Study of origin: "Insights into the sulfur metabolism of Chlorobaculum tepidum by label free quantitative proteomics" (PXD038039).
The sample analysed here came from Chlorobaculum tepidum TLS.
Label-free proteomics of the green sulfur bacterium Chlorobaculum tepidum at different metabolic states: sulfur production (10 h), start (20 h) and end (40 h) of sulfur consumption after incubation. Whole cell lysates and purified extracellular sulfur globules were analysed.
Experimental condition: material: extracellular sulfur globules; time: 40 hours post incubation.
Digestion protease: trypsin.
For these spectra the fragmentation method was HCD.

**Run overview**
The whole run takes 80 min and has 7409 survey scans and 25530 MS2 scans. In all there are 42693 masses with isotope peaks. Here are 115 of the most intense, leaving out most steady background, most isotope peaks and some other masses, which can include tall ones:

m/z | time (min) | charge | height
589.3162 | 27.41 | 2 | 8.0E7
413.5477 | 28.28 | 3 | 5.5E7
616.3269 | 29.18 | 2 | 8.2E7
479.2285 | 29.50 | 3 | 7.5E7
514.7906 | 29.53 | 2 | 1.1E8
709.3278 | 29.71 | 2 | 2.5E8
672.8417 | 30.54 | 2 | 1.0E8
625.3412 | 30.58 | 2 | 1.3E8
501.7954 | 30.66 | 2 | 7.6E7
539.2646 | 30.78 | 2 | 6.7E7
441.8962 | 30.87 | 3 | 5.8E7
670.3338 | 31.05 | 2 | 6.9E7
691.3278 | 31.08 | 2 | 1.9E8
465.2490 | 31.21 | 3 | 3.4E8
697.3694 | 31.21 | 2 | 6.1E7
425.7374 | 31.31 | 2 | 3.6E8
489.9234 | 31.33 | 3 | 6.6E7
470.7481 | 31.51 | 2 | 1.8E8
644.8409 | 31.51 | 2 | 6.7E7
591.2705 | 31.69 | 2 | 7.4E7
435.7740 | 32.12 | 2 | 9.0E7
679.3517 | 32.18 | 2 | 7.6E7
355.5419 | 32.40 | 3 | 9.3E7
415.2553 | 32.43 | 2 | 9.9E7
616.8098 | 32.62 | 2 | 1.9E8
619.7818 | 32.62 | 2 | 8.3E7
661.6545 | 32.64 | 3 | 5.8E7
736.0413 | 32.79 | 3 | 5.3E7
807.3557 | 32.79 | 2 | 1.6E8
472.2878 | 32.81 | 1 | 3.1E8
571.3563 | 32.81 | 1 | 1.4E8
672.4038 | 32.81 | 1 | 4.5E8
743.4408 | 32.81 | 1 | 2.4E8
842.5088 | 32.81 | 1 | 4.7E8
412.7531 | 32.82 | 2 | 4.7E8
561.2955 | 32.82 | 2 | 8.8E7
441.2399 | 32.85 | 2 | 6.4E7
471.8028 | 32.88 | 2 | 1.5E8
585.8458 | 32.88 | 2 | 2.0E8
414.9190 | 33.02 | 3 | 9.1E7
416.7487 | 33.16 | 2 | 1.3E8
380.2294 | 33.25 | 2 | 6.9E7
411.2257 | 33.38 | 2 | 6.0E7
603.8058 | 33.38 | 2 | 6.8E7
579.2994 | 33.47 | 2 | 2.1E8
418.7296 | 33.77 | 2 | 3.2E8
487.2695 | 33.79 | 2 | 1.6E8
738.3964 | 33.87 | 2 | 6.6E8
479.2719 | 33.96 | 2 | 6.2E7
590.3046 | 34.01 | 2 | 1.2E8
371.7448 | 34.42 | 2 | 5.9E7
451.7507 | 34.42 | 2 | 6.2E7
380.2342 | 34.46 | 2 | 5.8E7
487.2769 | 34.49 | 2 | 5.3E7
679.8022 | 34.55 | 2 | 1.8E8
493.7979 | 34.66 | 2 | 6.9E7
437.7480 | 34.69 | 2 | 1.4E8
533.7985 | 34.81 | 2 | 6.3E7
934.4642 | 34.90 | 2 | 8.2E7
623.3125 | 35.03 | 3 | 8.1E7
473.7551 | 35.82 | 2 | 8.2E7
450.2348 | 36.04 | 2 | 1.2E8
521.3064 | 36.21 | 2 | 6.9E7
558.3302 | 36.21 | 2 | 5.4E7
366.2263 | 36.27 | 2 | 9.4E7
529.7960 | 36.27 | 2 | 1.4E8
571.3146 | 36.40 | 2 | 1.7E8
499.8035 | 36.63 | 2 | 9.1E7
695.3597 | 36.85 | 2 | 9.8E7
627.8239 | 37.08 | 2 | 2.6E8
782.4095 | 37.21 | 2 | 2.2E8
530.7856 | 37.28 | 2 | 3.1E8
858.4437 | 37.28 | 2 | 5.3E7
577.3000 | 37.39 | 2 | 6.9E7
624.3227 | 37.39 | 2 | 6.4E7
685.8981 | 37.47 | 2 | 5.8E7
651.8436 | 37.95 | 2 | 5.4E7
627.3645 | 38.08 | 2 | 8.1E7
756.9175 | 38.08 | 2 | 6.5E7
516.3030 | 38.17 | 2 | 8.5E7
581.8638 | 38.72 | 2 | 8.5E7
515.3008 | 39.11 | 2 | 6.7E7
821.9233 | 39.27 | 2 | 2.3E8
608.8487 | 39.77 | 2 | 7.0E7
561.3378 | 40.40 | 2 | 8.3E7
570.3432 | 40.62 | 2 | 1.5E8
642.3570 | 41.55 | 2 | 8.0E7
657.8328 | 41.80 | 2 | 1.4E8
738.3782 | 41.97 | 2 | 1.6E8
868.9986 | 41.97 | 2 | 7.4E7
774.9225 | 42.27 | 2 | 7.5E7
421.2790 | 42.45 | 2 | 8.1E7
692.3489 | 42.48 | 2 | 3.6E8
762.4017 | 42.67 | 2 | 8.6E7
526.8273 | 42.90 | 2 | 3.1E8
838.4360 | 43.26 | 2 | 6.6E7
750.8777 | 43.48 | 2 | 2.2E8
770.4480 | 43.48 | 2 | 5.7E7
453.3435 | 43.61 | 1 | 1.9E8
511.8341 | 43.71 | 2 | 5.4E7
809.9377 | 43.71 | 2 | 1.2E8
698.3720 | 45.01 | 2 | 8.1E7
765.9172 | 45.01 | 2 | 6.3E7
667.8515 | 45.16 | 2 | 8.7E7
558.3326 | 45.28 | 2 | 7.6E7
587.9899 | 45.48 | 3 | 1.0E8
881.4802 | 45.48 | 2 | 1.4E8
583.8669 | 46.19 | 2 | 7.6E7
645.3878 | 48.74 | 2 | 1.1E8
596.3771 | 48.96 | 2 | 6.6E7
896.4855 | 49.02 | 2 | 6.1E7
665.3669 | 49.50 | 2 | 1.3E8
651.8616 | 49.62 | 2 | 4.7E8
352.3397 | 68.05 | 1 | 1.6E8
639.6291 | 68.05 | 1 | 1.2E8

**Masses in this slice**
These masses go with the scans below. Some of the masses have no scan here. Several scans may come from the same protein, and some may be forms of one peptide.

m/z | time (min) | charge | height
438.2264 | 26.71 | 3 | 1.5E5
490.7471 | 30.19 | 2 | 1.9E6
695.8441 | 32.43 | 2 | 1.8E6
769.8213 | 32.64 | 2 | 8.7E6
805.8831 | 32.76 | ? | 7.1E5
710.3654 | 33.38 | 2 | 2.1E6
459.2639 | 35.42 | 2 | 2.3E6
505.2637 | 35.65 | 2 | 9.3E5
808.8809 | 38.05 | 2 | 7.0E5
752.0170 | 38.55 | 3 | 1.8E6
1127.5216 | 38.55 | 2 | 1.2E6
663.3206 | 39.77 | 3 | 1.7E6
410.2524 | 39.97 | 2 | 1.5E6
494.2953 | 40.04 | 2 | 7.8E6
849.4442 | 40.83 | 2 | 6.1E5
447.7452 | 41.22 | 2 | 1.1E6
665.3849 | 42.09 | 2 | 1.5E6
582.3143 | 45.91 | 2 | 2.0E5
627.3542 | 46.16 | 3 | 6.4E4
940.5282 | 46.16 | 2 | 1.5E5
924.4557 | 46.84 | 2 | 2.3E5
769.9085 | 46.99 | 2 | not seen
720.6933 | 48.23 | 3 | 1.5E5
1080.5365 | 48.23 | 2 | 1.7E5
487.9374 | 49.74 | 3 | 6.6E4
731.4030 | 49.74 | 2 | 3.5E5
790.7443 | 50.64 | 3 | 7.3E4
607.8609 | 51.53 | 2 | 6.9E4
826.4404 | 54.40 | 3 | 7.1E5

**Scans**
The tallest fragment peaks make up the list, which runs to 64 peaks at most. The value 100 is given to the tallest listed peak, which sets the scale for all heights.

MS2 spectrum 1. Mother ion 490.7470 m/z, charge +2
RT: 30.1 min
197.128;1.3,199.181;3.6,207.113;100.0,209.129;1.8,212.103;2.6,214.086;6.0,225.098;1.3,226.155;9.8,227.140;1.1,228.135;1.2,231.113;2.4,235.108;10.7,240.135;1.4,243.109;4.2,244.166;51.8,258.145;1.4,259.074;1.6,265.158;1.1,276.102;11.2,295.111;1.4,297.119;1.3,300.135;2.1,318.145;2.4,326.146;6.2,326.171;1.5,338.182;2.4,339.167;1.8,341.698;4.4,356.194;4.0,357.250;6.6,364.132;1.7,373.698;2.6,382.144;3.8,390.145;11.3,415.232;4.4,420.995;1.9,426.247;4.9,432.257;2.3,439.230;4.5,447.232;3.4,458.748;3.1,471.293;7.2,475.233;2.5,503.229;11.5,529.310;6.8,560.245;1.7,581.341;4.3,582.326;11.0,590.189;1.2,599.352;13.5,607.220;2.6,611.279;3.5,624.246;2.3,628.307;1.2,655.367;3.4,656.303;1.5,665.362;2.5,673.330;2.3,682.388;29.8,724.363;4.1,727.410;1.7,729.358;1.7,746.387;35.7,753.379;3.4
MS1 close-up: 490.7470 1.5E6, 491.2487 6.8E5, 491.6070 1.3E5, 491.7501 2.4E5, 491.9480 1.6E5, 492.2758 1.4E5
Likeliest peptide: SFM[Oxidation]QNLPK
Match confidence: 0.99
Peak annotations: 207.11 = a2 | 226.16 = y2-H2O | 227.14 = y2-NH3 | 228.14 = int. NL | 235.11 = b2 | 243.11 = int. QN | 244.17 = y2 | 276.10 = int. M[Oxidation]Q | 295.11 = int. FM[Oxidation] | 318.15 = b3-CH4SO | 341.70 = y6-CH4SO++ | 356.19 = int. QNL | 357.25 = y3 | 364.13 = b3-H2O | 373.70 = y6++ | 382.14 = b3 | 390.15 = int. M[Oxidation]QN | 415.23 = y7-CH4SO++ | 447.23 = y7++ | 458.75 = parent-CH4SO++ | 471.29 = y4 | 503.23 = int. M[Oxidation]QNL | 560.25 = b5-CH4SO | 582.33 = y5-NH3 | 599.35 = y5 | 607.22 = b5-NH3 | 624.25 = b5 | 673.33 = b6-CH4SO | 682.39 = y6-CH4SO | 729.36 = y6-NH3 | 746.39 = y6

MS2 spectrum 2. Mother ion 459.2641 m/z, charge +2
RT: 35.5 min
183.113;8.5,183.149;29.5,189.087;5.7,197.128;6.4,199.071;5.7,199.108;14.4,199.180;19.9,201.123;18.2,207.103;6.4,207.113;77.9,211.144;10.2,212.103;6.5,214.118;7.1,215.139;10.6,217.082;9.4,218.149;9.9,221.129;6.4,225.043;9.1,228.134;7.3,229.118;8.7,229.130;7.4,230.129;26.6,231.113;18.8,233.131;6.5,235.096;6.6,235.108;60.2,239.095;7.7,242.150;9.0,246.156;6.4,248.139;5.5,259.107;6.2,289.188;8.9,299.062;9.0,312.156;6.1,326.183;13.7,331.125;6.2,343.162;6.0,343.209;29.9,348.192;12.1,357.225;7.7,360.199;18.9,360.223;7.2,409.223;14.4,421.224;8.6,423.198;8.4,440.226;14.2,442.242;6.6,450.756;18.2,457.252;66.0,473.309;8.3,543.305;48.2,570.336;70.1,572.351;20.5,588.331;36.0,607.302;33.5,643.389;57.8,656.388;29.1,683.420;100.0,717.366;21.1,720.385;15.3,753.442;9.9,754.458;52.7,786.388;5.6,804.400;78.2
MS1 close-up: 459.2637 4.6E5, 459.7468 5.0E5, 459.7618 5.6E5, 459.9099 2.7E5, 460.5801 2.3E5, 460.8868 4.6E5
Likeliest peptide: YALLNPAR
Match confidence: 0.99
Peak annotations: 207.11 = a2 | 212.10 = int. NP | 228.13 = int. LN | 229.13 = y4++ | 235.11 = b2 | 246.16 = y2 | 326.18 = y3-NH3 | 343.21 = y3 | 348.19 = b3 | 440.23 = y4-NH3 | 457.25 = y4 | 570.34 = y5 | 683.42 = y6 | 754.46 = y7

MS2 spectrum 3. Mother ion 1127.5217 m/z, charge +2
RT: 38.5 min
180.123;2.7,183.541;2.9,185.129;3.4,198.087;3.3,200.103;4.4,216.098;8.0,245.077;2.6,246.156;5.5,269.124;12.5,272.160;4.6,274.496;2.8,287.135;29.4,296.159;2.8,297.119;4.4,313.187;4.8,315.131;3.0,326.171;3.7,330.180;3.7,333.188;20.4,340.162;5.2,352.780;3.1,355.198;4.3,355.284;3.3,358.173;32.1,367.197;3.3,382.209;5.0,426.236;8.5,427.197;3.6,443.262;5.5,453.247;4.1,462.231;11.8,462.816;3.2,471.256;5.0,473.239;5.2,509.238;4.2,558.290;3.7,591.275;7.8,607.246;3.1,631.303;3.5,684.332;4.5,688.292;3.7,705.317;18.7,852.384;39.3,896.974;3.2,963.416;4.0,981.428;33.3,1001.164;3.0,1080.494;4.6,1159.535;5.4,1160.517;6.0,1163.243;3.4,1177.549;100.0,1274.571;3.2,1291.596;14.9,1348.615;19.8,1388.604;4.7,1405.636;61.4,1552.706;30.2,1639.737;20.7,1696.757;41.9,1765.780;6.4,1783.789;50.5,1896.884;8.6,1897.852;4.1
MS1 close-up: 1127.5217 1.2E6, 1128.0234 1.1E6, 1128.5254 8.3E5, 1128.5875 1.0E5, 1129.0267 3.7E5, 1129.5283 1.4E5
Likeliest peptide: ASQALSGSFGGNPVEFNEESAR
Match confidence: 0.99
Peak annotations: 185.13 = int. AL | 198.09 = int. SQ-H2O | 200.10 = int. QA | 216.10 = int. SQ | 246.16 = y2 | 269.12 = b3-H2O | 272.16 = int. ALS | 287.14 = b3 | 313.19 = int. QAL | 326.17 = int. PVE | 330.18 = a4 | 333.19 = y3 | 340.16 = b4-H2O | 358.17 = b4 | 443.26 = a5 | 453.25 = b5-H2O | 462.23 = y4 | 471.26 = b5 | 473.24 = int. PVEF | 558.29 = b6 | 591.28 = y5 | 684.33 = b8-H2O | 688.29 = y6-NH3 | 705.32 = y6 | 852.38 = y7 | 963.42 = y8-H2O | 981.43 = y8 | 1080.49 = y9 | 1159.54 = y10-H2O | 1160.52 = y10-NH3 | 1177.55 = y10 | 1274.57 = y11-NH3 | 1291.60 = y11 | 1348.62 = y12 | 1388.60 = y13-NH3 | 1405.64 = y13 | 1552.71 = y14 | 1639.74 = y15 | 1696.76 = y16 | 1765.78 = y17-H2O | 1783.79 = y17 | 1896.88 = y18

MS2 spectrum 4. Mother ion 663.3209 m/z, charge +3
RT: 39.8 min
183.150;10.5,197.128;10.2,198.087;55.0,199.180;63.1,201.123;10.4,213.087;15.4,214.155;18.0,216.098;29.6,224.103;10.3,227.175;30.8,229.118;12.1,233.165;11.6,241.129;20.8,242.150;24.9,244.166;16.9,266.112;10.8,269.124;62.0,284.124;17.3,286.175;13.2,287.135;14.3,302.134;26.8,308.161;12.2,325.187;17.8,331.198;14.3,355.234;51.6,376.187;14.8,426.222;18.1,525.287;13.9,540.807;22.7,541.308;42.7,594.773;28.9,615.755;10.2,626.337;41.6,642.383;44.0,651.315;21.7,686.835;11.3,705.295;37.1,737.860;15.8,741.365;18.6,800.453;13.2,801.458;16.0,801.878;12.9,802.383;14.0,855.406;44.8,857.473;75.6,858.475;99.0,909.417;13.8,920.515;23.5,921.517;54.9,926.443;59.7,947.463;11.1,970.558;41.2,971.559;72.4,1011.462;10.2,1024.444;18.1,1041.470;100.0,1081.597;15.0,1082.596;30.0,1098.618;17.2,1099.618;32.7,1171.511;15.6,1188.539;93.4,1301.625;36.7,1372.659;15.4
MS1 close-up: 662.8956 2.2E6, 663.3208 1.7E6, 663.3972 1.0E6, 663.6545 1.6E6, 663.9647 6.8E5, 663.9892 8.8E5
Likeliest peptide: GASAVETALFDANDTVNHR
Match confidence: 0.99
Peak annotations: 198.09 = b3-H2O | 216.10 = b3 | 269.12 = b4-H2O | 284.12 = int. ETA-H2O | 286.18 = int. TAL | 287.14 = b4 | 302.13 = int. ETA | 376.19 = int. LFD | 426.22 = y3 | 525.29 = y4 | 594.77 = y10++ | 626.34 = y5 | 651.32 = y11++ | 686.84 = y12++ | 741.37 = y6 | 801.88 = y14++ | 802.38 = y14++ M+1 | 855.41 = y7 | 909.42 = y8-NH3 | 926.44 = y8 | 1024.44 = y9-NH3 | 1041.47 = y9 | 1171.51 = y10-NH3 | 1188.54 = y10 | 1301.63 = y11 | 1372.66 = y12

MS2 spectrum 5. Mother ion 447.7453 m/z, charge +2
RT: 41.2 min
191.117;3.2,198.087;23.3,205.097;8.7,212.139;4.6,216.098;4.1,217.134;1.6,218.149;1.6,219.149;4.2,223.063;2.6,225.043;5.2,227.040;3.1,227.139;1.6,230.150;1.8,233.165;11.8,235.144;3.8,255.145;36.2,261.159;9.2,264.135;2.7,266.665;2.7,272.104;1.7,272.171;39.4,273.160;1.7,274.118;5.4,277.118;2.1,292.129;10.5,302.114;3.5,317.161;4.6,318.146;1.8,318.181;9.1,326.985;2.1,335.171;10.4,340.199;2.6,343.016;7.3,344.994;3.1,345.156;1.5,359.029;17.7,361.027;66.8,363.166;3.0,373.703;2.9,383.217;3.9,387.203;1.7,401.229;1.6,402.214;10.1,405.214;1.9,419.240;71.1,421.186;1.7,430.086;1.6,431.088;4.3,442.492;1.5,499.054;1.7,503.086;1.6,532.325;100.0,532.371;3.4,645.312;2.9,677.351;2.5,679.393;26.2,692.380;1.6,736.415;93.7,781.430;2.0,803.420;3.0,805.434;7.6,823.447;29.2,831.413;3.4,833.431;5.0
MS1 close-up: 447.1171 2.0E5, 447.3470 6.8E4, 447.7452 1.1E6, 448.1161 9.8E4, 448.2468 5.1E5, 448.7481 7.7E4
Likeliest peptide: ASGFLFPR
Match confidence: 0.99
Peak annotations: 198.09 = b3-H2O | 205.10 = int. GF | 216.10 = b3 | 233.17 = int. FL-CO | 255.15 = y2-NH3 | 261.16 = int. FL | 266.67 = y4++ | 272.17 = y2 | 274.12 = int. SGF-H2O | 292.13 = int. SGF | 318.18 = int. GFL | 335.17 = a4 | 340.20 = y5++ | 345.16 = b4-H2O | 363.17 = b4 | 401.23 = y3-H2O | 402.21 = y3-NH3 | 405.21 = int. SGFL | 419.24 = y3 | 532.33 = y4 | 679.39 = y5 | 736.42 = y6 | 805.43 = y7-H2O | 823.45 = y7

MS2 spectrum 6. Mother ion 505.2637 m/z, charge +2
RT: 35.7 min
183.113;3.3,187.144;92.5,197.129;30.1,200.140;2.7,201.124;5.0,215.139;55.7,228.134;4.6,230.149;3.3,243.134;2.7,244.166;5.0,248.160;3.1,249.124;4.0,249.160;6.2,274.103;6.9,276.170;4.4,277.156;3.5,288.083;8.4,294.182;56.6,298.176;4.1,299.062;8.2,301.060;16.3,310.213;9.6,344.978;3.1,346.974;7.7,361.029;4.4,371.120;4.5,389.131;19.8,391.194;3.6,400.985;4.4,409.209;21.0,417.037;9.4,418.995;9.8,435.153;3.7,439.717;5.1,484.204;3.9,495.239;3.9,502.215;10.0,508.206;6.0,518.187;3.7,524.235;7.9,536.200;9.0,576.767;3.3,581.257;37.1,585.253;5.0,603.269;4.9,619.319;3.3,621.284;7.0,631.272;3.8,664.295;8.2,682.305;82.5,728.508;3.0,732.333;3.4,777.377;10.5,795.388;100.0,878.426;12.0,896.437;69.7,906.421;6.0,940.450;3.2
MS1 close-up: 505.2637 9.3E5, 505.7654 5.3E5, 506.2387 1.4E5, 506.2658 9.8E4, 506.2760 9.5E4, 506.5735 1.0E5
Likeliest peptide: ITLTGDDFK
Match confidence: 0.99
Peak annotations: 187.14 = a2 | 197.13 = b2-H2O | 215.14 = b2 | 274.10 = int. TGD | 276.17 = y2-H2O | 277.16 = y2-NH3 | 288.08 = int. GDD | 294.18 = y2 | 310.21 = b3-H2O | 389.13 = int. TGDD | 391.19 = y3-H2O | 409.21 = y3 | 435.15 = int. GDDF | 439.72 = y8-H2O++ | 524.24 = y4 | 581.26 = y5 | 664.30 = y6-H2O | 682.31 = y6 | 777.38 = y7-H2O | 795.39 = y7 | 878.43 = y8-H2O | 896.44 = y8

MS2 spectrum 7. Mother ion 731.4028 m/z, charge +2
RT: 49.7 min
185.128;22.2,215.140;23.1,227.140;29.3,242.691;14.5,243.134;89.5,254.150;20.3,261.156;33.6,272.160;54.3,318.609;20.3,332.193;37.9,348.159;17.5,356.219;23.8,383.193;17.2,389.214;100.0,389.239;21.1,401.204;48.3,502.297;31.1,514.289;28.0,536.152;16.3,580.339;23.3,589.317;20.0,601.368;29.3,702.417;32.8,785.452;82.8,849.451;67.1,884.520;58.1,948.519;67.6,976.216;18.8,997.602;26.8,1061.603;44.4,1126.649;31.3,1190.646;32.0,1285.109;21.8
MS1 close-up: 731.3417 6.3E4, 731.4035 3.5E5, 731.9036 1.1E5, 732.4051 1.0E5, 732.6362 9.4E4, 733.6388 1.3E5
Likeliest peptide: SALELVM[Oxidation]TVIGAGGK
Match confidence: 0.99
Peak annotations: 185.13 = int. AL | 215.14 = int. LE-CO | 243.13 = int. LE | 254.15 = b3-H2O | 261.16 = y3 | 272.16 = b3 | 332.19 = y4 | 348.16 = int. VM[Oxidation]T | 356.22 = int. LEL | 383.19 = b4-H2O | 389.21 = y5 | 401.20 = b4 | 502.30 = y6 | 514.29 = b5 | 601.37 = y7 | 702.42 = y8 | 785.45 = y9-CH4SO | 849.45 = y9 | 884.52 = y10-CH4SO | 948.52 = y10 | 997.60 = y11-CH4SO | 1061.60 = y11 | 1126.65 = y12-CH4SO | 1190.65 = y12

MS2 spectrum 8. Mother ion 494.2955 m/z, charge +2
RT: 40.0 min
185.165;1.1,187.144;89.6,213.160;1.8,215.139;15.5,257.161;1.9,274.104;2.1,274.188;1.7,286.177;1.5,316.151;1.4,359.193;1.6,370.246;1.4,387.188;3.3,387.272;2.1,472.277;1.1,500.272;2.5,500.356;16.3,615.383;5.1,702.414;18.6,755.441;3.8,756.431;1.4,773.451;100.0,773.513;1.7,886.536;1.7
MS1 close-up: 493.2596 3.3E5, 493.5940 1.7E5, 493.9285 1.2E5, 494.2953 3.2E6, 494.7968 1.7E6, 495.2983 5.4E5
Likeliest peptide: TIASDLLVR
Match confidence: 0.99
Peak annotations: 185.17 = int. LV-CO | 187.14 = a2 | 213.16 = int. LV | 215.14 = b2 | 257.16 = y2-NH3 | 274.10 = int. ASD | 274.19 = y2 | 286.18 = b3 | 316.15 = int. SDL | 370.25 = y3-NH3 | 387.19 = int. IASD | 387.27 = y3 | 500.36 = y4 | 615.38 = y5 | 702.41 = y6 | 755.44 = y7-H2O | 756.43 = y7-NH3 | 773.45 = y7 | 886.54 = y8

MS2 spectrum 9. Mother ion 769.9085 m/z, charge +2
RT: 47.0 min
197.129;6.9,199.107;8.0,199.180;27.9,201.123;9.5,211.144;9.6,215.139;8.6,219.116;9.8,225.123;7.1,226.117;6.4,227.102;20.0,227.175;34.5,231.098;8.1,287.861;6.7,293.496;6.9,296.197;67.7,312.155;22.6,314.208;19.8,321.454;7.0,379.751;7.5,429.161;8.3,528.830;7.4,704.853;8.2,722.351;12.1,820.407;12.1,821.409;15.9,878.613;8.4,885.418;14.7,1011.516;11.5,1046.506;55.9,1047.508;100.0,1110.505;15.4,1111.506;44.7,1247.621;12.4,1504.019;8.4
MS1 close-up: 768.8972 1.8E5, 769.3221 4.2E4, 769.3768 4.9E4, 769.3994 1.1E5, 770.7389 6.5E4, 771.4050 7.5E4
Likeliest peptide: unassigned

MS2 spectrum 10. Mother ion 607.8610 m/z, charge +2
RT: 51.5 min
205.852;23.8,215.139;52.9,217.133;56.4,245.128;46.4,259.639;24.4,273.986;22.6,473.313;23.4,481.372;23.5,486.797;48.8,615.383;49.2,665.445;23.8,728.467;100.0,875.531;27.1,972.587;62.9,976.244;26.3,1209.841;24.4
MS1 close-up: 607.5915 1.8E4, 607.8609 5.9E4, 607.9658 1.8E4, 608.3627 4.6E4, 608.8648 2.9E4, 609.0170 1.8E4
Likeliest peptide: EIPFIIVIDR
Match confidence: 0.90
Peak annotations: 215.14 = a2 | 217.13 = int. PF-CO | 245.13 = int. PF | 473.31 = int. FIIV | 486.80 = y8++ | 615.38 = y5 | 728.47 = y6 | 875.53 = y7 | 972.59 = y8

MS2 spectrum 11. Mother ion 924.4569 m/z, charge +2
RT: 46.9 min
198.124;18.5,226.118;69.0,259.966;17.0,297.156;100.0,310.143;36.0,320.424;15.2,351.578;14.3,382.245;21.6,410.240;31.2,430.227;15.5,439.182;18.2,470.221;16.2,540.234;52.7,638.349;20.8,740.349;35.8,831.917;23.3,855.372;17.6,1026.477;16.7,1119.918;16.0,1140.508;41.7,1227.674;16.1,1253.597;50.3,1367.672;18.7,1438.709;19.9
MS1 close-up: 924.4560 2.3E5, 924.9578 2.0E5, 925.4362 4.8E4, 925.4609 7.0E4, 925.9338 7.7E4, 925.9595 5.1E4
Likeliest peptide: NAPQALIDVADTVTEM[Dioxidation]K
Match confidence: 0.85
Peak annotations: 297.16 = int. APQ | 310.14 = y2 | 410.24 = int. PQAL | 439.18 = y3 | 540.23 = y4 | 638.35 = int. PQALID | 740.35 = y6 | 831.92 = y15++ | 855.37 = y7 | 1140.51 = y10 | 1253.60 = y11

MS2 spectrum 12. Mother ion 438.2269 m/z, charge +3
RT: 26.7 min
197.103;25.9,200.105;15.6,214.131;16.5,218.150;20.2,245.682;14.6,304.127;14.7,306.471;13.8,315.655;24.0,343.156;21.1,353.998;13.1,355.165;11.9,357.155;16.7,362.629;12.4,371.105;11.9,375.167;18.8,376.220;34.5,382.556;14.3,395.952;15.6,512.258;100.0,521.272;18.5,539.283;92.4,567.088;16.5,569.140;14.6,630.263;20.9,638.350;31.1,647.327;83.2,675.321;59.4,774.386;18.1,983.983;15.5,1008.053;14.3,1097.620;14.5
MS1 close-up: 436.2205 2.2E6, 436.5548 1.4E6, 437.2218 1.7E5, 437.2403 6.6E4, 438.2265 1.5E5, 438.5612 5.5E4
Likeliest peptide: GRPSNYVYGTAK
Match confidence: 0.99
Peak annotations: 197.10 = b2-NH3 | 214.13 = b2 | 218.15 = y2 | 376.22 = y4 | 512.26 = b5 | 521.27 = y5-H2O | 539.28 = y5 | 638.35 = y6 | 647.33 = a6 | 675.32 = b6 | 774.39 = b7

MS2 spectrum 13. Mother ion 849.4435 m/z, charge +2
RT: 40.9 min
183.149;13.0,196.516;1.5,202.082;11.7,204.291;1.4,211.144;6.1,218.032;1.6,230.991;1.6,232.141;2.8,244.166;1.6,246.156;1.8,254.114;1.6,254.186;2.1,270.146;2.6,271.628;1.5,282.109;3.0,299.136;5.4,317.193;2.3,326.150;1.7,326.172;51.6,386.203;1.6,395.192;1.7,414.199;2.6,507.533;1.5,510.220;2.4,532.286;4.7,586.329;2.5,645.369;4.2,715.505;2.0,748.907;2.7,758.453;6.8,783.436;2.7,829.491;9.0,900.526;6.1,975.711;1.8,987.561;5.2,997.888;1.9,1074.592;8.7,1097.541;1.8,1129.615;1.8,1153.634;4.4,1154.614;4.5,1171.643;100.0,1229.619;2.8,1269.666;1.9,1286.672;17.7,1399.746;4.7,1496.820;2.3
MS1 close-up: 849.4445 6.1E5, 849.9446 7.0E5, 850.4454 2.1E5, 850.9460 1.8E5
Likeliest peptide: SNPLDPSSAALLNTAAR
Match confidence: 0.99
Peak annotations: 183.15 = int. PL-CO | 202.08 = b2 | 211.14 = int. PL | 246.16 = y2 | 282.11 = b3-NH3 | 299.14 = b3 | 317.19 = y3 | 326.17 = int. PLD | 395.19 = b4-NH3 | 414.20 = int. PSSAA | 510.22 = b5-NH3 | 532.29 = y5 | 586.33 = y12++ | 645.37 = y6 | 748.91 = y15++ | 758.45 = y7 | 829.49 = y8 | 900.53 = y9 | 987.56 = y10 | 1074.59 = y11 | 1153.63 = y12-H2O | 1154.61 = y12-NH3 | 1171.64 = y12 | 1286.67 = y13 | 1399.75 = y14 | 1496.82 = y15

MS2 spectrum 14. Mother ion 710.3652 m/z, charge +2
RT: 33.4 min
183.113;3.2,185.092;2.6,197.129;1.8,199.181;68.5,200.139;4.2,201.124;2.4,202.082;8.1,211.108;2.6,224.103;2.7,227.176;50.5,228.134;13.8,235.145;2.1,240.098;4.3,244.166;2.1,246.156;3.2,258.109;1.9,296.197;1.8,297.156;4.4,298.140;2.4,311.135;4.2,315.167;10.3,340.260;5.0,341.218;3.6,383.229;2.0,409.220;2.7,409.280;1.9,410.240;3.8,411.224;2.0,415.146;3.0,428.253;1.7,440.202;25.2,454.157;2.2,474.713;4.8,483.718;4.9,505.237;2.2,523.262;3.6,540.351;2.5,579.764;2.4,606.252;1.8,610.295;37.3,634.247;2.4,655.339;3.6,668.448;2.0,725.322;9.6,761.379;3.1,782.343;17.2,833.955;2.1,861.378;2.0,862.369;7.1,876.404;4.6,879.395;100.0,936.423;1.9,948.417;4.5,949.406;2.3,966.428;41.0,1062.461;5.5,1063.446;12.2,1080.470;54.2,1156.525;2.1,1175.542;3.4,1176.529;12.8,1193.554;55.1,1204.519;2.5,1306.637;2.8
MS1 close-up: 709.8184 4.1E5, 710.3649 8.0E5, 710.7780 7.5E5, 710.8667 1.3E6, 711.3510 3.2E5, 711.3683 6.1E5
Likeliest peptide: IILNSPGDSNYAR
Match confidence: 0.99
Peak annotations: 185.09 = int. SP | 199.18 = a2 | 200.14 = int. LN-CO | 202.08 = int. NS | 227.18 = b2 | 228.13 = int. LN | 246.16 = y2 | 297.16 = int. LNS-H2O | 315.17 = int. LNS | 340.26 = b3 | 341.22 = int. ILN | 409.22 = y3 | 428.25 = int. ILNS | 440.20 = y8++ | 474.71 = y9-H2O++ | 483.72 = y9++ | 523.26 = y4 | 610.30 = y5 | 634.25 = int. PGDSNY | 725.32 = y6 | 782.34 = y7 | 861.38 = y8-H2O | 862.37 = y8-NH3 | 879.40 = y8 | 948.42 = y9-H2O | 949.41 = y9-NH3 | 966.43 = y9 | 1062.46 = y10-H2O | 1063.45 = y10-NH3 | 1080.47 = y10 | 1175.54 = y11-H2O | 1176.53 = y11-NH3 | 1193.55 = y11 | 1306.64 = y12

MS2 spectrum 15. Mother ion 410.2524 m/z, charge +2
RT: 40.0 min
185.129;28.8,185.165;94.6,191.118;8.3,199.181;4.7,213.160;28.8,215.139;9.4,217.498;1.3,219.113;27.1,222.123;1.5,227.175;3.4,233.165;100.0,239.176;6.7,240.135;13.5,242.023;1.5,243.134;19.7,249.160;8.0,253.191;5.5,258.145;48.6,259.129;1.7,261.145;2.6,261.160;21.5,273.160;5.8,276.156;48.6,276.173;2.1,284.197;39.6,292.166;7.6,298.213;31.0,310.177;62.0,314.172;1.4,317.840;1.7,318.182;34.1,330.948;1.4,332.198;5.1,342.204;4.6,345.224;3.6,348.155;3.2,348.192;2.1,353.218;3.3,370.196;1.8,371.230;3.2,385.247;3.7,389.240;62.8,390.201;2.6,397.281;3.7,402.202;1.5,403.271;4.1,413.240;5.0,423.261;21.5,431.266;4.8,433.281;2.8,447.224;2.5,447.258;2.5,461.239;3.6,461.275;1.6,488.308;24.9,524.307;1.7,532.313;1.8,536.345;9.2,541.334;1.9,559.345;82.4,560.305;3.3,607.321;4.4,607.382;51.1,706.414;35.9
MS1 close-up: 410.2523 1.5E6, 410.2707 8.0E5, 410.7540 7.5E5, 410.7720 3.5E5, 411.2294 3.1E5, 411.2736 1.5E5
Likeliest peptide: LFAVLEK
Match confidence: 0.99
Peak annotations: 185.17 = int. VL-CO | 191.12 = int. FA-CO | 213.16 = int. VL | 215.14 = int. LE-CO | 219.11 = int. FA | 233.17 = a2 | 243.13 = int. LE | 258.15 = y2-H2O | 259.13 = y2-NH3 | 261.16 = b2 | 276.16 = y2 | 284.20 = int. AVL | 318.18 = int. FAV | 332.20 = b3 | 342.20 = int. VLE | 371.23 = y3-H2O | 389.24 = y3 | 403.27 = a4 | 413.24 = int. AVLE | 431.27 = b4 | 488.31 = y4 | 541.33 = y5-H2O | 559.35 = y5 | 706.41 = y6

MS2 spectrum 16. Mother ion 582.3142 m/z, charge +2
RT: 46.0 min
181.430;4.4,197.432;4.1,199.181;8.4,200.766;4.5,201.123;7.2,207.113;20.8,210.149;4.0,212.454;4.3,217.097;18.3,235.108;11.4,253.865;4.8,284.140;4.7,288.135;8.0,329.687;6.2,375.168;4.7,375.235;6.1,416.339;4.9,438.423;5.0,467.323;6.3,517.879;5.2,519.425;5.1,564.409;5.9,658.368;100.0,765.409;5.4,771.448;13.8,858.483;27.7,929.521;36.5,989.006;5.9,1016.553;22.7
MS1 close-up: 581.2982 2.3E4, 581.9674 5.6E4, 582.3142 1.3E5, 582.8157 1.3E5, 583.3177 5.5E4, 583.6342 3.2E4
Likeliest peptide: FSASLPWSLR
Match confidence: 0.99
Peak annotations: 201.12 = int. SL | 207.11 = a2 | 217.10 = b2-H2O | 235.11 = b2 | 284.14 = int. PW | 288.14 = b3-H2O | 329.69 = y5++ | 375.17 = b4-H2O | 375.24 = y3 | 658.37 = y5 | 771.45 = y6 | 858.48 = y7 | 929.52 = y8 | 1016.55 = y9

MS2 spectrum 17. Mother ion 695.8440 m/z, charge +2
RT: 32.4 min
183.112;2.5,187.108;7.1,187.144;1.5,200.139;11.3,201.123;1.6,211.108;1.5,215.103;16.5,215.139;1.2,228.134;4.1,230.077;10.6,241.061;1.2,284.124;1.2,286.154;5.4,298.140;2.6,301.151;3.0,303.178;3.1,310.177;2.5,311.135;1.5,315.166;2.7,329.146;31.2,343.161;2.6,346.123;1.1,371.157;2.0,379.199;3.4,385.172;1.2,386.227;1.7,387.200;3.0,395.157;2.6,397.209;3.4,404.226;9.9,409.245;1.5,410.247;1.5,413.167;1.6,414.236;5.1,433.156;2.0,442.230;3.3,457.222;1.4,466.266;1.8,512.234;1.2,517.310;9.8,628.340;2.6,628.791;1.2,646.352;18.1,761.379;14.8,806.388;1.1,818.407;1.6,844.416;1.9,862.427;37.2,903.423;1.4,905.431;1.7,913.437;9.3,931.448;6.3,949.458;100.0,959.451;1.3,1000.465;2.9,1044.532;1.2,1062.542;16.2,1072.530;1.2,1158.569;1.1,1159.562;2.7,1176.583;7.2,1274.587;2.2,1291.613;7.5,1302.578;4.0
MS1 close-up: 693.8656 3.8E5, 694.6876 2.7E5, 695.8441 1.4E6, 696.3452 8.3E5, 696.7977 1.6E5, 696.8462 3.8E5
Likeliest peptide: VDNLSTDELTQR
Match confidence: 0.99
Peak annotations: 183.11 = int. LS-H2O | 187.11 = a2 | 187.14 = int. LT-CO | 200.14 = int. NL-CO | 201.12 = int. LS | 215.10 = b2 | 215.14 = int. LT | 228.13 = int. NL | 230.08 = int. DN | 286.15 = y2-NH3 | 301.15 = a3 | 303.18 = y2 | 311.14 = b3-H2O | 315.17 = int. NLS | 329.15 = b3 | 343.16 = int. DNL | 346.12 = int. TDE | 387.20 = y3-NH3 | 404.23 = y3 | 414.24 = a4 | 433.16 = int. STDE | 442.23 = b4 | 512.23 = b5-NH3 | 517.31 = y4 | 628.34 = y5-H2O | 646.35 = y5 | 761.38 = y6 | 844.42 = y7-H2O | 862.43 = y7 | 931.45 = y8-H2O | 949.46 = y8 | 1044.53 = y9-H2O | 1062.54 = y9 | 1158.57 = y10-H2O | 1159.56 = y10-NH3 | 1176.58 = y10 | 1274.59 = y11-NH3 | 1291.61 = y11

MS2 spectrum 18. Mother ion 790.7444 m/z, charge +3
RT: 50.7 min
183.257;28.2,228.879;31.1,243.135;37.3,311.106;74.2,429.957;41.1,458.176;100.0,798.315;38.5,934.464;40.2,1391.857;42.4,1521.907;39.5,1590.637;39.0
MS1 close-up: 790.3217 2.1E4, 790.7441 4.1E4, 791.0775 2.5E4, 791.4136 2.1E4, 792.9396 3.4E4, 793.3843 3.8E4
Likeliest peptide: ELLEADAVLPSLNAGSPELFER
Match confidence: 0.60
Peak annotations: 243.14 = b2 | 934.46 = y8

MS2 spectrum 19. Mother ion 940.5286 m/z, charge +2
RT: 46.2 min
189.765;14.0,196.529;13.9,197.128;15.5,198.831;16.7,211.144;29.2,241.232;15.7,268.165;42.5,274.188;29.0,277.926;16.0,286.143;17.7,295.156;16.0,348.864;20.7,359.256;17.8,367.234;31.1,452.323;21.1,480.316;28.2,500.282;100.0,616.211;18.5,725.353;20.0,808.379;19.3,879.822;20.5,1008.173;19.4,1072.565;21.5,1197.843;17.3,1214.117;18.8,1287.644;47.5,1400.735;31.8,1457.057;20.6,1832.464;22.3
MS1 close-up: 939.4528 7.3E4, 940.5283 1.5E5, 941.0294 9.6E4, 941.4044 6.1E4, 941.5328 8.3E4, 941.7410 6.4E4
Likeliest peptide: IPVAVITNGSLLSDPEVR
Match confidence: 0.90
Peak annotations: 211.14 = b2 | 268.17 = int. PVA | 274.19 = y2 | 367.23 = int. PVAV | 452.32 = a5 | 480.32 = b5 | 500.28 = y4 | 1072.57 = y10 | 1287.64 = y12 | 1400.74 = y13

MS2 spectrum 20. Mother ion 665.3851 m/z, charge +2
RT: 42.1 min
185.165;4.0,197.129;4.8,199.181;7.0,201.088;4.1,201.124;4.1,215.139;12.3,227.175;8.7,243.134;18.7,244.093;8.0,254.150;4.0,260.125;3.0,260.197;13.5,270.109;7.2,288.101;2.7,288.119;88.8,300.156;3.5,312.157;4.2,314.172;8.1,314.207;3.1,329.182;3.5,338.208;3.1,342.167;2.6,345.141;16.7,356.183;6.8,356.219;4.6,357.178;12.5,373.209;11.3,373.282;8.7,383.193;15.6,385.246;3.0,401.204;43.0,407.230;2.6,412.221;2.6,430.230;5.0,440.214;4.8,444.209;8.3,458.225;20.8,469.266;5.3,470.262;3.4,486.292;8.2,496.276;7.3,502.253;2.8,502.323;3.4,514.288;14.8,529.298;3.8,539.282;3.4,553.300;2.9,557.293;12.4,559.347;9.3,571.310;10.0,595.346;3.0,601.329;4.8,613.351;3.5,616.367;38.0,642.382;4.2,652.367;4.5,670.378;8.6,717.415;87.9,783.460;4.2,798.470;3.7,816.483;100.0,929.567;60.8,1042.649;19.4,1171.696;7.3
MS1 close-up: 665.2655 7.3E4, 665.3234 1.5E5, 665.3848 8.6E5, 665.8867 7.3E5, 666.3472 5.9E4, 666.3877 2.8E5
Likeliest peptide: SAELLVTGGEIIK
Match confidence: 0.99
Peak annotations: 199.18 = int. LL-CO | 201.09 = int. AE | 201.12 = int. VT | 215.14 = int. EL-CO | 227.18 = int. LL | 243.13 = int. EL | 244.09 = int. GGE | 260.13 = a3 | 260.20 = y2 | 270.11 = b3-H2O | 288.12 = b3 | 300.16 = int. GEI | 314.17 = int. AEL | 314.21 = int. LVT | 338.21 = int. ELL-H2O | 345.14 = int. TGGE | 356.22 = int. ELL | 357.18 = int. GGEI | 373.21 = a4 | 373.28 = y3 | 383.19 = b4-H2O | 401.20 = b4 | 486.29 = a5 | 496.28 = b5-H2O | 502.32 = y4 | 514.29 = b5 | 559.35 = y5 | 595.35 = b6-H2O | 613.35 = b6 | 616.37 = y6 | 717.42 = y7 | 798.47 = y8-H2O | 816.48 = y8 | 929.57 = y9 | 1042.65 = y10 | 1171.70 = y11

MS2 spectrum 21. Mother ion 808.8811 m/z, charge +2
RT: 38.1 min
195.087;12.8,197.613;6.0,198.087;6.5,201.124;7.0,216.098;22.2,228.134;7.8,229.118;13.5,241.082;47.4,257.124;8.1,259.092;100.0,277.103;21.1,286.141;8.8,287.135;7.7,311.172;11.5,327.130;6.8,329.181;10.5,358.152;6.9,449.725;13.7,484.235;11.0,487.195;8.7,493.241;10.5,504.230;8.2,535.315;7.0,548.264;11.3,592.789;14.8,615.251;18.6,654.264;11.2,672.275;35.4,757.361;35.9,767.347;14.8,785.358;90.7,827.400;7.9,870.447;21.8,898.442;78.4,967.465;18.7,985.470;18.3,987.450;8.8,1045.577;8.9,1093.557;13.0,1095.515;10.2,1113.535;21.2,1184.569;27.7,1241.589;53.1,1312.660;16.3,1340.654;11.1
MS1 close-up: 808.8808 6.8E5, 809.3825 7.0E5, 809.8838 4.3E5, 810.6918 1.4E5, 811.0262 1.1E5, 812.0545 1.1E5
Likeliest peptide: HGYEQGLLSQAGVEE
Match confidence: 0.99
Peak annotations: 195.09 = b2 | 198.09 = int. SQ-H2O | 201.12 = int. LS | 216.10 = int. SQ | 228.13 = int. AGV | 229.12 = int. VE | 257.12 = int. QAG | 259.09 = y2-H2O | 277.10 = y2 | 286.14 = int. GVE | 287.14 = int. SQA | 311.17 = int. LSQ-H2O | 329.18 = int. LSQ | 358.15 = b3 | 449.73 = b8++ | 484.24 = b9-H2O++ | 487.20 = b4 | 493.24 = b9++ | 504.23 = y5 | 548.26 = b10-H2O++ | 592.79 = b11++ | 615.25 = b5 | 654.26 = b6-H2O | 672.28 = b6 | 757.36 = a7 | 767.35 = b7-H2O | 785.36 = b7 | 870.45 = a8 | 898.44 = b8 | 967.47 = b9-H2O | 985.47 = b9 | 1095.52 = b10-H2O | 1113.54 = b10 | 1184.57 = b11 | 1241.59 = b12 | 1312.66 = a13 | 1340.65 = b13

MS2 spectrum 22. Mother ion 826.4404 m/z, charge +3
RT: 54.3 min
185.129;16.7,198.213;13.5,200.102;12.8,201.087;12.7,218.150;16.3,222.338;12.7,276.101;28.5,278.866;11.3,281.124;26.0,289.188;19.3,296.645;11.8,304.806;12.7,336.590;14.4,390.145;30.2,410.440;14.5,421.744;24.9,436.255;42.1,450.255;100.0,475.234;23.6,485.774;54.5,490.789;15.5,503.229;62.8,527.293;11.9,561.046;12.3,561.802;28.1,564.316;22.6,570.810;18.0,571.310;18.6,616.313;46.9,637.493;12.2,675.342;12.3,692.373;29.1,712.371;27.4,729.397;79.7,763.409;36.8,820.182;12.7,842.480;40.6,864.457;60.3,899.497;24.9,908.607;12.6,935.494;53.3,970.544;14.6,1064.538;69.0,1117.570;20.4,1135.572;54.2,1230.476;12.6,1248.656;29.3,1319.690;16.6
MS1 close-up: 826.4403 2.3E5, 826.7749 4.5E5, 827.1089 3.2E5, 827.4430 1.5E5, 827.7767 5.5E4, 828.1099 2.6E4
Likeliest peptide: M[Oxidation]QNILIIGATSAIAEATAQQFAAK
Match confidence: 0.99
Peak annotations: 185.13 = int. AI | 200.10 = int. AQ | 201.09 = int. AE | 218.15 = y2 | 276.10 = b2 | 289.19 = y3 | 390.15 = b3 | 436.26 = y4 | 475.23 = a4 | 503.23 = b4 | 564.32 = y5 | 616.31 = b5 | 675.34 = y6-NH3 | 692.37 = y6 | 712.37 = b6-NH3 | 729.40 = b6 | 763.41 = y7 | 842.48 = b7 | 864.46 = y8 | 899.50 = b8 | 935.49 = y9 | 970.54 = b9 | 1064.54 = y10 | 1117.57 = y11-H2O | 1135.57 = y11 | 1248.66 = y12 | 1319.69 = y13

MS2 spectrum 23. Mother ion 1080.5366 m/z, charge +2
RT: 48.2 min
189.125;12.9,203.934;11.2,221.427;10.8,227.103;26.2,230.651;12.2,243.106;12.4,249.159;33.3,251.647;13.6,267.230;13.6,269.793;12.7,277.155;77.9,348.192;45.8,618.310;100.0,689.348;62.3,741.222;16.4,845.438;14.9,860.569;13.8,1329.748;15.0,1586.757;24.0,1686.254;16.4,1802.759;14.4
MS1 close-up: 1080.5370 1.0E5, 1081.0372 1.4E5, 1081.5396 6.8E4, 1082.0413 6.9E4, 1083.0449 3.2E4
Likeliest peptide: LYAINPEYGFFGVAPGTSEK
Match confidence: 0.90
Peak annotations: 227.10 = int. PE | 249.16 = a2 | 277.16 = b2 | 348.19 = b3 | 618.31 = y6 | 689.35 = y7 | 845.44 = y9

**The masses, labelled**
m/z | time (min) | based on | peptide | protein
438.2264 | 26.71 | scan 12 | GRPSNYVYGTAK | Oxidoreductase, short-chain dehydrogenase/reductase family (Q8KG01)
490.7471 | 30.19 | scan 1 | SFM[Oxidation]QNLPK | Uncharacterized protein (Q8KA88)
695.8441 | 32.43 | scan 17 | VDNLSTDELTQR | LPS-assembly protein LptD central domain-containing protein (Q8KF09)
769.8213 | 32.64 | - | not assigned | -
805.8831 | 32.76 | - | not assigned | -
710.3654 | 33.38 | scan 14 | IILNSPGDSNYAR | LPS-assembly protein LptD central domain-containing protein (Q8KF09)
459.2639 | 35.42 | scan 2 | YALLNPAR | Alcohol dehydrogenase, iron-containing (Q8KDA2)
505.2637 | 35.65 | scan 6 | ITLTGDDFK | gyrB
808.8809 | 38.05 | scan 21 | HGYEQGLLSQAGVEE | btuR
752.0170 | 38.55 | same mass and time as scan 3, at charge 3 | ASQALSGSFGGNPVEFNEESAR | Alcohol dehydrogenase, iron-containing (Q8KDA2)
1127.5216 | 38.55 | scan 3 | ASQALSGSFGGNPVEFNEESAR | Alcohol dehydrogenase, iron-containing (Q8KDA2)
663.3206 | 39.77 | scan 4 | GASAVETALFDANDTVNHR | Oxidoreductase, short-chain dehydrogenase/reductase family (Q8KG01)
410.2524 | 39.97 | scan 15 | LFAVLEK | CRISPR-associated protein, CT1133 family (Q8KDC1)
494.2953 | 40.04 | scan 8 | TIASDLLVR | Oxidoreductase, short-chain dehydrogenase/reductase family (Q8KG01)
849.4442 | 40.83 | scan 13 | SNPLDPSSAALLNTAAR | LPS-assembly protein LptD central domain-containing protein (Q8KF09)
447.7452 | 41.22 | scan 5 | ASGFLFPR | LPS-assembly protein LptD central domain-containing protein (Q8KF09)
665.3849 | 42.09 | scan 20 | SAELLVTGGEIIK | Uncharacterized protein (Q8KA88)
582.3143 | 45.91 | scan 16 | FSASLPWSLR | LPS-assembly protein LptD central domain-containing protein (Q8KF09)
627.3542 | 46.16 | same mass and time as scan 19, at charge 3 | IPVAVITNGSLLSDPEVR | MoaA/nifB/pqqE family protein (Q8KCI1)
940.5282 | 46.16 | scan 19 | IPVAVITNGSLLSDPEVR | MoaA/nifB/pqqE family protein (Q8KCI1)
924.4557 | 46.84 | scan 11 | NAPQALIDVADTVTEM[Dioxidation]K | btuR
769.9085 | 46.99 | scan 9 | not assigned | -
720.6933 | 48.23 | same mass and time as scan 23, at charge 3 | LYAINPEYGFFGVAPGTSEK | pckG
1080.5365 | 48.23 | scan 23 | LYAINPEYGFFGVAPGTSEK | pckG
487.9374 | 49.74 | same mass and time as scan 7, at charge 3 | SALELVM[Oxidation]TVIGAGGK | gyrB
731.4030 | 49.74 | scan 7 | SALELVM[Oxidation]TVIGAGGK | gyrB
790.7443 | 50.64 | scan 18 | ELLEADAVLPSLNAGSPELFER (uncertain) | MoaA/nifB/pqqE family protein (Q8KCI1), if the peptide is right
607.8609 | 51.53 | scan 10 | EIPFIIVIDR | CRISPR-associated protein, CT1133 family (Q8KDC1)
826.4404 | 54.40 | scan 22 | M[Oxidation]QNILIIGATSAIAEATAQQFAAK | Oxidoreductase, short-chain dehydrogenase/reductase family (Q8KG01)

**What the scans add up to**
- Scans 1 and 20: 2 peptides of Uncharacterized protein (CT2280, Q8KA88). These scans cover residues 80-92 and 97-104 of its 109 residues.
- Scans 2 and 3: 2 peptides of Alcohol dehydrogenase, iron-containing (CT1152, Q8KDA2). These scans cover residues 296-303 and 349-370 of its 377 residues.
- Scans 4, 8, 12 and 22: 4 peptides of Oxidoreductase, short-chain dehydrogenase/reductase family (CT0169, Q8KG01). These scans cover residues 1-24, 40-67 and 144-155 of its 246 residues.
- Scans 5, 13, 14, 16 and 17: 5 peptides of LPS-assembly protein LptD central domain-containing protein (CT0523, Q8KF09). These scans cover residues 284-291, 354-366, 439-450, 849-858 and 868-884 of its 963 residues.
- Scans 6 and 7: 2 peptides of DNA gyrase subunit B (gyrB, Q8KAA3). These scans cover residues 99-113 and 316-324 of its 647 residues.
- Scans 10 and 15: 2 peptides of CRISPR-associated protein, CT1133 family (CT1133, Q8KDC1). These scans cover residues 49-58 and 491-497 of its 597 residues.
- Scans 11 and 21: 2 peptides of corrinoid adenosyltransferase (btuR, Q8KDV3). These scans cover residues 140-156 and 160-174 of its 174 residues.